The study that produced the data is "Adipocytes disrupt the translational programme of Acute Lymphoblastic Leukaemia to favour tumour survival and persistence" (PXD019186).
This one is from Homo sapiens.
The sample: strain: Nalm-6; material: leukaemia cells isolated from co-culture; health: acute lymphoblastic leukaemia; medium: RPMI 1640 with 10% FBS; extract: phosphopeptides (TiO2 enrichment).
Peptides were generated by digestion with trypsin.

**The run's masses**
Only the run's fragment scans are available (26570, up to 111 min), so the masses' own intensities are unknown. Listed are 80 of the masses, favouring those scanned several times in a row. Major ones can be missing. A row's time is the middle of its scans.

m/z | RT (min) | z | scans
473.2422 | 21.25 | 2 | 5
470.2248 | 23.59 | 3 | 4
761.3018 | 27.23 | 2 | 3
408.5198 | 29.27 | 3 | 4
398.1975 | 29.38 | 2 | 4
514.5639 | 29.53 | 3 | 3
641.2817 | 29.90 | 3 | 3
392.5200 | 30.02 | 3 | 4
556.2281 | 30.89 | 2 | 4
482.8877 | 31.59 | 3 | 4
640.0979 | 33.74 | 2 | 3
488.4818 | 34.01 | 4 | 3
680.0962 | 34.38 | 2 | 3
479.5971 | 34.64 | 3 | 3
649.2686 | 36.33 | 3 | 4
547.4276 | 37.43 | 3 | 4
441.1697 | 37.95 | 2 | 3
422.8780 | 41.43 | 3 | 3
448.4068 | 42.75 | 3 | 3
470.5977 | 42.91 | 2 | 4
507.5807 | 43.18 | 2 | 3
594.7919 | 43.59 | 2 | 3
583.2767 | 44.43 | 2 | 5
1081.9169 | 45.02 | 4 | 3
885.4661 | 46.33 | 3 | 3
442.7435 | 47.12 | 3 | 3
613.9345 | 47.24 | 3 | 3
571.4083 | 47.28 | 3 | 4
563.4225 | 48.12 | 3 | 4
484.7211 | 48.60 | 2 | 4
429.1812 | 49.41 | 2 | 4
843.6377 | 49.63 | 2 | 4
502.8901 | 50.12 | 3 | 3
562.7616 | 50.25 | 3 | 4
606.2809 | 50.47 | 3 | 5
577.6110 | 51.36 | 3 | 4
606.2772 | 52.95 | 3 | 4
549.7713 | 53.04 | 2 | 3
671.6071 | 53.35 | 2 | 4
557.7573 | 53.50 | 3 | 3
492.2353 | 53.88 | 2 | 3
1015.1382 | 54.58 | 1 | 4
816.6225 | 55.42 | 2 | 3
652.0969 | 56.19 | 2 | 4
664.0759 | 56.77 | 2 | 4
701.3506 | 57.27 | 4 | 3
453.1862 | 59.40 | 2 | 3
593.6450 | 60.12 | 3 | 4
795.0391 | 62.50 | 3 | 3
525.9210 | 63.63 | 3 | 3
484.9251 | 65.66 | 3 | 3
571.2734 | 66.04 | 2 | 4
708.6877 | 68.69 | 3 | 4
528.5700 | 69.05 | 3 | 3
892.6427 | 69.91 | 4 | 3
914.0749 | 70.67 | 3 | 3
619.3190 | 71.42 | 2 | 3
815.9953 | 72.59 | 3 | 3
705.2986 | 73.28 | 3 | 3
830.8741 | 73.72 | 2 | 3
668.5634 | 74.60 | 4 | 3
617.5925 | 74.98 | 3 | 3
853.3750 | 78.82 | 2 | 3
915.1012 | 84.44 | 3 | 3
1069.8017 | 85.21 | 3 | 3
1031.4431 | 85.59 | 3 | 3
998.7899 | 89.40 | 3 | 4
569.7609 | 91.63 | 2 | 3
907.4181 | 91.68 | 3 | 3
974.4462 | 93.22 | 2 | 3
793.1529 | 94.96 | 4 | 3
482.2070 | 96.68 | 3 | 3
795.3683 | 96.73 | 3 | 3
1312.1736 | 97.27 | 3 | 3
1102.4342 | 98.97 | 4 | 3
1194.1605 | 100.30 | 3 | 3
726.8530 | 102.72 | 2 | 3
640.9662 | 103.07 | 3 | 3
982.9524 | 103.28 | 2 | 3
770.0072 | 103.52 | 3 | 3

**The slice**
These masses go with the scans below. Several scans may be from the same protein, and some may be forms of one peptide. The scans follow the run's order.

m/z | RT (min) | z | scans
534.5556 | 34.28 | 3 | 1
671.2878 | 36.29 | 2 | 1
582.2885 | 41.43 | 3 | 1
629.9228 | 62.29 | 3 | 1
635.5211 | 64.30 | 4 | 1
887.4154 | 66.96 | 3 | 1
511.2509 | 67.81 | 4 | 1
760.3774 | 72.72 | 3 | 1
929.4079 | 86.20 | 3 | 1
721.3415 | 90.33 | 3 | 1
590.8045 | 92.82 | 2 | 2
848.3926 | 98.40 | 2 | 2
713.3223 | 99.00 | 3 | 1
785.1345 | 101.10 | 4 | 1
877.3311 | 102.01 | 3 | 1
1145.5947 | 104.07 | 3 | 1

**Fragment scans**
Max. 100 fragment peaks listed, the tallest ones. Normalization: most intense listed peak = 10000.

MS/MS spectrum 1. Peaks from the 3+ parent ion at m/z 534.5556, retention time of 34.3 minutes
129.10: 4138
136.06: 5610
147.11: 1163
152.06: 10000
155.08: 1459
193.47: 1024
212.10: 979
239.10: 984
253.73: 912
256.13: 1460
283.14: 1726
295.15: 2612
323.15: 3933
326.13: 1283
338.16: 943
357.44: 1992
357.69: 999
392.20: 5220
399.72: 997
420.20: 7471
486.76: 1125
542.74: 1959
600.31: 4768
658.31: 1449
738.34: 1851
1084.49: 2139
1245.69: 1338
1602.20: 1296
Interpretation: PGGAHPGTC[Carbamidomethyl]S[Phospho]PSRPGS, 0.85 / something unlisted, 0.15
Annotation: 420.20 -> b5; 392.20 -> a5; 600.31 -> y6; 323.15 -> GGAH internal; 1084.49 -> y11-98; 542.74 -> y11-98^2; 283.14 -> b4; 256.13 -> PGT internal; 155.08 -> b2; 212.10 -> b3; 338.16 -> b8^2

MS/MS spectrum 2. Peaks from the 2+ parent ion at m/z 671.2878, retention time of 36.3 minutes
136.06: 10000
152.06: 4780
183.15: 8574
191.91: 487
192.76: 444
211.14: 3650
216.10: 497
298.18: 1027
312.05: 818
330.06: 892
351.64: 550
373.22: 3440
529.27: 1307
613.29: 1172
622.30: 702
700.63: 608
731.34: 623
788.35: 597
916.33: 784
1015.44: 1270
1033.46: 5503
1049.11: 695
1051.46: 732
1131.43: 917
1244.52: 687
Interpretation: PLSQSSDSS[Phospho]PTR, 0.65 / PLSQSSDS[Phospho]SPTR, 0.15 / something unlisted, 0.20
The peaks do not settle the modification site.
Annotation, taking the likeliest candidate: 183.15 -> a2; 1033.46 -> y10-98; 211.14 -> b2; 373.22 -> y3; 529.27 -> y5-98; 298.18 -> b3; 1131.43 -> y10; 916.33 -> y8; 622.30 -> parent-98^2; 1244.52 -> y11; 731.34 -> y7-98; 216.10 -> SQ internal

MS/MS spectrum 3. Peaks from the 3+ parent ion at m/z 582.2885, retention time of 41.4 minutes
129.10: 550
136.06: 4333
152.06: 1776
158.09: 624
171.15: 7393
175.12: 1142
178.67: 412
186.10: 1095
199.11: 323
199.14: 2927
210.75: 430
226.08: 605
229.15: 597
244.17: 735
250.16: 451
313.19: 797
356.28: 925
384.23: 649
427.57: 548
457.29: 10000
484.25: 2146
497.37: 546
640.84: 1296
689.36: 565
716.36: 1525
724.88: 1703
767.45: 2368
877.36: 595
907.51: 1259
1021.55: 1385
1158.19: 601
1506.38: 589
Interpretation: VVNANQNAS[Phospho]PNVPGKR, 0.99
Annotation: 457.29 -> y4; 171.15 -> a2; 199.14 -> b2; 767.45 -> y7; 724.88 -> y14-98^2; 1021.55 -> y10-98; 907.51 -> y9-98; 175.12 -> y1; 313.19 -> b3; 384.23 -> b4; 158.09 -> y1-17; 229.15 -> y4^2

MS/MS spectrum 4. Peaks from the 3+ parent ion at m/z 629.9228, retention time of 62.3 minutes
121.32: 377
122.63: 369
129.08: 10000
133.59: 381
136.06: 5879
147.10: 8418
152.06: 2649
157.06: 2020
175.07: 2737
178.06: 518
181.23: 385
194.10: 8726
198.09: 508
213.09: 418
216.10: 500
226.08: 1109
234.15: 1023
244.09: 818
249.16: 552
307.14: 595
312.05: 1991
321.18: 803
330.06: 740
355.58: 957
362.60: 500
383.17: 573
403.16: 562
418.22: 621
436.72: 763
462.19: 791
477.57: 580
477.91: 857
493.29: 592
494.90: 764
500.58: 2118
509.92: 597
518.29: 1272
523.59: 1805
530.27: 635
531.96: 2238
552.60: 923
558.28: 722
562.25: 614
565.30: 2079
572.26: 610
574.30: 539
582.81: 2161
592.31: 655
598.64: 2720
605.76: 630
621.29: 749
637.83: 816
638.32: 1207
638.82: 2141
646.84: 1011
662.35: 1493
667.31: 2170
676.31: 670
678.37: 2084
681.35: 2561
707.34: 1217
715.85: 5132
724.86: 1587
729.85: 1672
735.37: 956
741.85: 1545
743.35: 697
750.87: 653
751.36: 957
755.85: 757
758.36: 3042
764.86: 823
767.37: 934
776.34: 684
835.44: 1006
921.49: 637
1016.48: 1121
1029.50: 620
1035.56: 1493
Interpretation: SSS[Phospho]SS[Phospho]QESLNRPFSSK, 0.40 / S[Phospho]SSSS[Phospho]QESLNRPFSSK, 0.30 / SS[Phospho]SSS[Phospho]QESLNRPFSSK, 0.20
The peaks do not settle the modification site.
Annotation, taking the likeliest candidate: 175.07 -> b2; 681.35 -> y12-98^2; 582.81 -> y10^2; 565.30 -> y5; 157.06 -> b2-18; 724.86 -> y13-98^2; 1035.56 -> y9; 518.29 -> y9^2; 638.32 -> y11-17^2; 234.15 -> y2; 646.84 -> y11^2; 835.44 -> y7; 244.09 -> b3-98; 637.83 -> y11-18^2; 321.18 -> y3; 418.22 -> y7^2

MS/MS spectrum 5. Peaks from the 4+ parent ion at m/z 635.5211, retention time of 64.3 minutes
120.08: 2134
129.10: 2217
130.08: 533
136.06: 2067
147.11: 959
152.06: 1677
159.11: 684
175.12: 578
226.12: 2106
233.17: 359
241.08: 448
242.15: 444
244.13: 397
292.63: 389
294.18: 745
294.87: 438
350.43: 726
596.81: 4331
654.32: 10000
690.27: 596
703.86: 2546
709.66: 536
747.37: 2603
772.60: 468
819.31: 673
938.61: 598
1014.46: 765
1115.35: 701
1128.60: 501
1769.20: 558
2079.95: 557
Interpretation: DKS[Phospho]FDDEESVDGNRPSSAASAFK, 0.90
Annotation: 654.32 -> y13^2; 596.81 -> y12^2; 747.37 -> y15^2; 703.86 -> y14^2; 129.10 -> y1-18; 120.08 -> immonium F; 226.12 -> b2-18; 147.11 -> y1; 294.18 -> y2; 1115.35 -> b9-18; 819.31 -> b7-98; 690.27 -> b6-98; 130.08 -> y1-17; 244.13 -> b2

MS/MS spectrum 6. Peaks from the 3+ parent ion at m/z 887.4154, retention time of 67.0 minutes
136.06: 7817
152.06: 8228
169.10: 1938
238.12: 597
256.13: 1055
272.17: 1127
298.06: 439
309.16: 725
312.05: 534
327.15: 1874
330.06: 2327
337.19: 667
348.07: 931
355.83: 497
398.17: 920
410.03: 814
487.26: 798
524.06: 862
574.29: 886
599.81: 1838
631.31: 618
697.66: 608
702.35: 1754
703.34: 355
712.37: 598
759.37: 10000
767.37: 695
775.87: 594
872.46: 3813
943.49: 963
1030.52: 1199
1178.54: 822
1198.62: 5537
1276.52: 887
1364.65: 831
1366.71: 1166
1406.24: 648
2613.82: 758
Interpretation: [Acetyl]-ASGSAGKPTGEAAS[Phospho]PAPASAIGGASSQPR, 0.45 / [Acetyl]-ASGS[Phospho]AGKPTGEAASPAPASAIGGASSQPR, 0.25 / [Acetyl]-AS[Phospho]GSAGKPTGEAASPAPASAIGGASSQPR, 0.15 / [Acetyl]-ASGSAGKPT[Phospho]GEAASPAPASAIGGASSQPR, 0.10
The peaks do not settle the modification site.
Annotation, taking the likeliest candidate: 759.37 -> y8; 1198.62 -> y13; 872.46 -> y9; 169.10 -> PA internal; 599.81 -> y13^2; 702.35 -> y7; 1030.52 -> y11; 1366.71 -> y15; 272.17 -> y2; 256.13 -> PTG internal; 943.49 -> y10; 398.17 -> b5-18; 1276.52 -> b14-18; 574.29 -> y5; 1364.65 -> b16-98; 487.26 -> y4; 767.37 -> y16^2; 337.19 -> PAPA internal; 238.12 -> PTG-18 internal

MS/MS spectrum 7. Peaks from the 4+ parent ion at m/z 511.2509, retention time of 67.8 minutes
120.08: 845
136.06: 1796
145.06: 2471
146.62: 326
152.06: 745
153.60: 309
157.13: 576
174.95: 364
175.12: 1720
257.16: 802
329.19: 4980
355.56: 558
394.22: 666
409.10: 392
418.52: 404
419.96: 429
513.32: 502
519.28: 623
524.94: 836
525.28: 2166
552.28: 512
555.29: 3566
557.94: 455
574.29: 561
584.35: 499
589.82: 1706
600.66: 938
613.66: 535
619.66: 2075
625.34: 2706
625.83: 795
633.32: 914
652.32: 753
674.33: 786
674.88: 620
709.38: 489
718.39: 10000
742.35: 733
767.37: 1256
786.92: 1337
Interpretation: SGGGLHSVAEGVRLS[Phospho]PEPGR, 0.99
Annotation: 718.39 -> y14-98^2; 329.19 -> y3; 555.29 -> y5; 625.34 -> y12-98^2; 145.06 -> b2; 175.12 -> y1; 589.82 -> y11-98^2; 786.92 -> y15-98^2; 767.37 -> y14^2; 633.32 -> y18^3; 674.33 -> y12^2; 652.32 -> y19^3; 674.88 -> y13-98^2; 574.29 -> y10^2

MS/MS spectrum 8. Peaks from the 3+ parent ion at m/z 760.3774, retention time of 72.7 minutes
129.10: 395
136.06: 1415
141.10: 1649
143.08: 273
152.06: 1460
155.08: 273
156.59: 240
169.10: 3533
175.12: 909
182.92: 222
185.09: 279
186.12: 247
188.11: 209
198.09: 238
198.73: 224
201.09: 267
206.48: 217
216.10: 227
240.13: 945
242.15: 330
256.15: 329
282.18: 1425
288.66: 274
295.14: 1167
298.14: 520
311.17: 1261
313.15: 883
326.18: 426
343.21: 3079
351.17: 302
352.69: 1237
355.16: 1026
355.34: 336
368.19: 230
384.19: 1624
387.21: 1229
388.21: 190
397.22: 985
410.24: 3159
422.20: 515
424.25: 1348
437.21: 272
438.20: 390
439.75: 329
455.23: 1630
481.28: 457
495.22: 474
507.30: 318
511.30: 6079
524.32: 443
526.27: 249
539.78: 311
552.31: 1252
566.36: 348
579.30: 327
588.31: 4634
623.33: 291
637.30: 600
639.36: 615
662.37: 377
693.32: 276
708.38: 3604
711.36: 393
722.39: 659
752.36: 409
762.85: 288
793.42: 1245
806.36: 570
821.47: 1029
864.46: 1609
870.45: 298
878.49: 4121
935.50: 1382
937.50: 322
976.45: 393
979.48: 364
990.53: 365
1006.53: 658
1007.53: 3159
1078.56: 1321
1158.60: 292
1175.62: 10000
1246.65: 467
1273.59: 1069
Interpretation: AAPALQPSQAAPAEGIS[Phospho]QPAPAR, 0.99
Annotation: 1175.62 -> y12-98; 511.30 -> y5; 588.31 -> y12-98^2; 878.49 -> y9-98; 708.38 -> y7-98; 169.10 -> AP internal; 410.24 -> PALQ internal; 1007.53 -> y10-98; 343.21 -> y3; 141.10 -> AP-28 internal; 455.23 -> PSQAA internal; 384.19 -> PSQA internal; 864.46 -> b9; 282.18 -> PAL internal; 935.50 -> b10; 424.25 -> b5; 1078.56 -> y11-98; 311.17 -> b4; 552.31 -> b6; 295.14 -> QPS-18 internal; 1273.59 -> y12; 821.47 -> y8-98; 355.16 -> PAEG internal; 397.22 -> y4-17; 240.13 -> b3; 175.12 -> y1; 313.15 -> QPS internal; 1006.53 -> b11; 639.36 -> y6; 637.30 -> y12^2; 806.36 -> y7; 298.14 -> PAE internal; 1246.65 -> y13-98; 524.32 -> a6; 326.18 -> y3-17; 976.45 -> y9; 242.15 -> LQ internal; 439.75 -> y9-98^2; 256.15 -> y5^2; 539.78 -> y11-98^2; 185.09 -> PS internal; 143.08 -> b2; 201.09 -> AE internal; 198.09 -> SQ-18 internal; 368.19 -> QAAP internal; 216.10 -> SQ internal

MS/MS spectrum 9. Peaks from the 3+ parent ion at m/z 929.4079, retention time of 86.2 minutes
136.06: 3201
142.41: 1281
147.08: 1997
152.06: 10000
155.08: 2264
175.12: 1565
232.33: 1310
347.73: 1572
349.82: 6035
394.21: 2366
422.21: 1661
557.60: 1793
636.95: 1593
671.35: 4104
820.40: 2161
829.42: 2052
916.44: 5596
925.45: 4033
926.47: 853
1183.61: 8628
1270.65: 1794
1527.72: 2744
Interpretation: [Gln->pyro-Glu]-QQSLGGSES[Phospho]PGPAPC[Carbamidomethyl]SPGLSASPASSPGR, 0.55 / [Gln->pyro-Glu]-QQSLGGS[Phospho]ESPGPAPC[Carbamidomethyl]SPGLSASPASSPGR, 0.20 / [Gln->pyro-Glu]-QQS[Phospho]LGGSESPGPAPC[Carbamidomethyl]SPGLSASPASSPGR, 0.15
The peaks do not settle the modification site.
Annotation, taking the likeliest candidate: 1183.61 -> y13; 916.44 -> y10; 671.35 -> y7; 925.45 -> y20^2; 1527.72 -> y16; 155.08 -> PG internal; 829.42 -> y9; 1270.65 -> y14; 422.21 -> b4-18; 175.12 -> y1

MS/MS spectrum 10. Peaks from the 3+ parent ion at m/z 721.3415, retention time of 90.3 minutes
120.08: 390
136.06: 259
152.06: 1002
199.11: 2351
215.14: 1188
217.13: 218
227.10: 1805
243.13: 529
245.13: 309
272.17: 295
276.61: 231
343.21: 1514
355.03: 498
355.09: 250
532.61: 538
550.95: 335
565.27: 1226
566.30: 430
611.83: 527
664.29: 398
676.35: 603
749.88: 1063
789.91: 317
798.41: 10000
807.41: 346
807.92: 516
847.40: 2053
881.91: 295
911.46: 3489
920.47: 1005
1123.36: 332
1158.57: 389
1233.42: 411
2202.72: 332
Interpretation: IEPEPFENC[Carbamidomethyl]LLRPGS[Phospho]PAR, 0.90
Annotation: 798.41 -> b13^2; 911.46 -> y16-98^2; 199.11 -> EP-28 internal; 847.40 -> y14^2; 227.10 -> EP internal; 343.21 -> y3; 215.14 -> a2; 749.88 -> b12^2; 676.35 -> y12-98^2; 243.13 -> b2; 611.83 -> y11-98^2; 566.30 -> y6-98; 664.29 -> y6; 120.08 -> immonium F

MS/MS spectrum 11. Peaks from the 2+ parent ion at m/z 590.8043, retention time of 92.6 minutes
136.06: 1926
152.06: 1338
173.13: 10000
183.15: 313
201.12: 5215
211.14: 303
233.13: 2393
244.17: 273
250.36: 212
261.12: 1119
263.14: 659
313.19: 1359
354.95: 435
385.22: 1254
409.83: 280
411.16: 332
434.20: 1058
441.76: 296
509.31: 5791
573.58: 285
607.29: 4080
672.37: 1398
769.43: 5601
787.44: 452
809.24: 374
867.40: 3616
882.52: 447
Interpretation: SILPYPVS[Phospho]PK, 0.99
Annotation: 173.13 -> a2; 509.31 -> y5-98; 769.43 -> y7-98; 201.12 -> b2; 607.29 -> y5; 867.40 -> y7; 233.13 -> PY-28 internal; 672.37 -> y6-98; 313.19 -> y3-98; 385.22 -> y7-98^2; 261.12 -> PY internal; 434.20 -> y7^2; 882.52 -> y8-98; 411.16 -> y3; 183.15 -> LP-28 internal; 211.14 -> LP internal; 441.76 -> y8-98^2; 244.17 -> y2

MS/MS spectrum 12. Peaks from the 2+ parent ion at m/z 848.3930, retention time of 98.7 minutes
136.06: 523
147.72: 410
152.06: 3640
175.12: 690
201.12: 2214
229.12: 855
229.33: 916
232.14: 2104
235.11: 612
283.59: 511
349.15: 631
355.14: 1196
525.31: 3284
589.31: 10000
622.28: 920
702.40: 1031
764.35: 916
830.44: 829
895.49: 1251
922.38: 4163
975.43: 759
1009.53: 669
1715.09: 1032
Interpretation: DLIS[Phospho]NNEQLPM[Oxidation]LGR, 0.90
Annotation: 589.31 -> y5; 525.31 -> y5-64; 201.12 -> a2; 232.14 -> y2; 895.49 -> y8-64; 702.40 -> y6; 229.12 -> b2; 175.12 -> y1

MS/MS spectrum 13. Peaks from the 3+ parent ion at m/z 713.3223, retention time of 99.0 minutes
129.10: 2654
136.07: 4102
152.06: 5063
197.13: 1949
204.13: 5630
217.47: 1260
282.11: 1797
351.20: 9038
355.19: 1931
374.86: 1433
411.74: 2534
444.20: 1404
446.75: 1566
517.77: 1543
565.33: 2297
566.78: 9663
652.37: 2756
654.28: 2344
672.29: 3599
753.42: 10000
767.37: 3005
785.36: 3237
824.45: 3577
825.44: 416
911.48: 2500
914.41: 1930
Interpretation: GTLS[Phospho]DSEIETNSATSTIFGK, 0.45 / GTLSDS[Phospho]EIETNSATSTIFGK, 0.35 / GT[Phospho]LSDSEIETNSATSTIFGK, 0.20
The peaks do not settle the modification site.
Annotation, taking the likeliest candidate: 753.42 -> y7; 351.20 -> y3; 204.13 -> y2; 672.29 -> b7-98; 824.45 -> y8; 785.36 -> b8-98; 652.37 -> y6; 129.10 -> y1-18; 911.48 -> y9; 565.33 -> y5; 914.41 -> b9-98

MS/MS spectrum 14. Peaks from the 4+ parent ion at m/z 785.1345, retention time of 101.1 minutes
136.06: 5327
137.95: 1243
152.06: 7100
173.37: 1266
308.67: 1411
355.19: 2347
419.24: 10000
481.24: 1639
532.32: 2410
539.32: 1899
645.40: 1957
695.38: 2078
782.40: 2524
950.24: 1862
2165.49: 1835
Interpretation: PGPTQTLSPN[Deamidated]GENNNDIIQDNNGTIIPFR, 0.25 / PGPTQTLSPNGENNNDIIQDNN[Deamidated]GTIIPFR, 0.15 / something unlisted, 0.60
Annotation, taking the likeliest candidate: 419.24 -> y3; 782.40 -> b8; 532.32 -> y4; 645.40 -> y5; 481.24 -> b5

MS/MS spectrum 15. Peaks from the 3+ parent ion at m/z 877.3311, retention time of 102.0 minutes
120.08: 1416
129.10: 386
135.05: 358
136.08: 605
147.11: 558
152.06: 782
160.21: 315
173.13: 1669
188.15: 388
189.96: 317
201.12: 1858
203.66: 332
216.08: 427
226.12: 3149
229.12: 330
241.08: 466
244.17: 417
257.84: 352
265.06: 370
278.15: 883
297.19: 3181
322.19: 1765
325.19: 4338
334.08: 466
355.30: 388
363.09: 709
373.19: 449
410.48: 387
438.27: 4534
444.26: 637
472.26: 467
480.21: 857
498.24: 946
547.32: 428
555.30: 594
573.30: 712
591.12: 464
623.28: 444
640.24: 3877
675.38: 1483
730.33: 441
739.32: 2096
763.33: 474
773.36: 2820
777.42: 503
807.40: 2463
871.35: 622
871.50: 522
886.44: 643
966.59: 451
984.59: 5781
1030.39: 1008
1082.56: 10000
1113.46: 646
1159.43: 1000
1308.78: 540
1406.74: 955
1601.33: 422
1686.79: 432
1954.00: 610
Interpretation: S[Phospho]PSMISNDSETLEEC[Carbamidomethyl]MVC[Carbamidomethyl]SDMK, 0.90
Annotation: 640.24 -> y5; 739.32 -> y6; 1030.39 -> y8; 1159.43 -> y9; 498.24 -> b5-98; 278.15 -> y2; 480.21 -> y4; 147.11 -> y1; 334.08 -> b3-18; 129.10 -> y1-18; 265.06 -> b2

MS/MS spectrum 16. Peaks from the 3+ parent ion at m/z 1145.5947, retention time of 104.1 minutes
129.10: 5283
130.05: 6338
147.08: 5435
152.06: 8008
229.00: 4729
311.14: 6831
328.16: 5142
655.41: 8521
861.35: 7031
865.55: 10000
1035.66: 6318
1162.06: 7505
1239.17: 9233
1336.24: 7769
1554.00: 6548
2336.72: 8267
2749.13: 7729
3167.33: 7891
Interpretation: QAQAPTS[Phospho]PPPPPPPLKAEQEEEGLPLPLANIK, 0.55 / QAQAPT[Phospho]SPPPPPPPLKAEQEEEGLPLPLANIK, 0.05 / something unlisted, 0.40
The peaks do not settle the modification site.
Annotation, taking the likeliest candidate: 865.55 -> y8; 1239.17 -> y23^2; 655.41 -> y6; 1336.24 -> y25^2; 861.35 -> b8; 311.14 -> b3-17; 129.10 -> y1-18; 328.16 -> b3

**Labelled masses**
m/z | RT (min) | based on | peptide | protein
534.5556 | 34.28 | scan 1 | PGGAHPGTC[Carbamidomethyl]S[Phospho]PSRPGS | CDK5RAP2
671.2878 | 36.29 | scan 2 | PLSQSSDSS[Phospho]PTR (uncertain) | EPRS1, if the peptide is right
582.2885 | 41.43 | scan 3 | VVNANQNAS[Phospho]PNVPGKR | MGA
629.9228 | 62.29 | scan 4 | SSS[Phospho]SS[Phospho]QESLNRPFSSK (site uncertain) | CLASP2
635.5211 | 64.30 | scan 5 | DKS[Phospho]FDDEESVDGNRPSSAASAFK | CLASP2
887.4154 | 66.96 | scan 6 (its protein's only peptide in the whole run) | [Acetyl]-ASGSAGKPTGEAAS[Phospho]PAPASAIGGASSQPR (site uncertain) | TLNRD1 (rests on one peptide)
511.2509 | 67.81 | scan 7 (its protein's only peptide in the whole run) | SGGGLHSVAEGVRLS[Phospho]PEPGR | ZNHIT6 (rests on one peptide)
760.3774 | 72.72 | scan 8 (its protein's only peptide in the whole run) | AAPALQPSQAAPAEGIS[Phospho]QPAPAR | DUX4L9 (or a close relative) (rests on one peptide)
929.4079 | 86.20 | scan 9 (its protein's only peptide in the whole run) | [Gln->pyro-Glu]-QQSLGGSES[Phospho]PGPAPC[Carbamidomethyl]SPGLSASPASSPGR (site uncertain) | FHIP1B (rests on one peptide)
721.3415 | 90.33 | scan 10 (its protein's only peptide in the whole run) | IEPEPFENC[Carbamidomethyl]LLRPGS[Phospho]PAR | GSS (rests on one peptide)
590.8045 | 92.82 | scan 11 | SILPYPVS[Phospho]PK | MGA
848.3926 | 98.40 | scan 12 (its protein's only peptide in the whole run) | DLIS[Phospho]NNEQLPM[Oxidation]LGR | CD74 (rests on one peptide)
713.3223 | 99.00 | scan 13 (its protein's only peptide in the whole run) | GTLS[Phospho]DSEIETNSATSTIFGK (site uncertain) | MADD (rests on one peptide)
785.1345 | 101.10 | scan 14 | PGPTQTLSPN[Deamidated]GENNNDIIQDNNGTIIPFR (only a guess) | MAPRE2, if the peptide is right
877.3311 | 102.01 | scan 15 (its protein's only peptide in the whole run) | S[Phospho]PSMISNDSETLEEC[Carbamidomethyl]MVC[Carbamidomethyl]SDMK | MIB1 (rests on one peptide)
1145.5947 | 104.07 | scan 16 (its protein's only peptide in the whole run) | QAQAPTS[Phospho]PPPPPPPLKAEQEEEGLPLPLANIK (uncertain) | ZNF579, if the peptide is right (rests on one peptide)

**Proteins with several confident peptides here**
- Scans 3 and 11: 2 peptides of MAX gene-associated protein (MGA, Q8IWI9). These scans cover residues 599-614 and 917-926 of its 3065 residues.
- Scans 4 and 5: 2 peptides of CLIP-associating protein 2 (CLASP2, O75122). These scans cover residues 6-28 and 323-338 of its 1294 residues.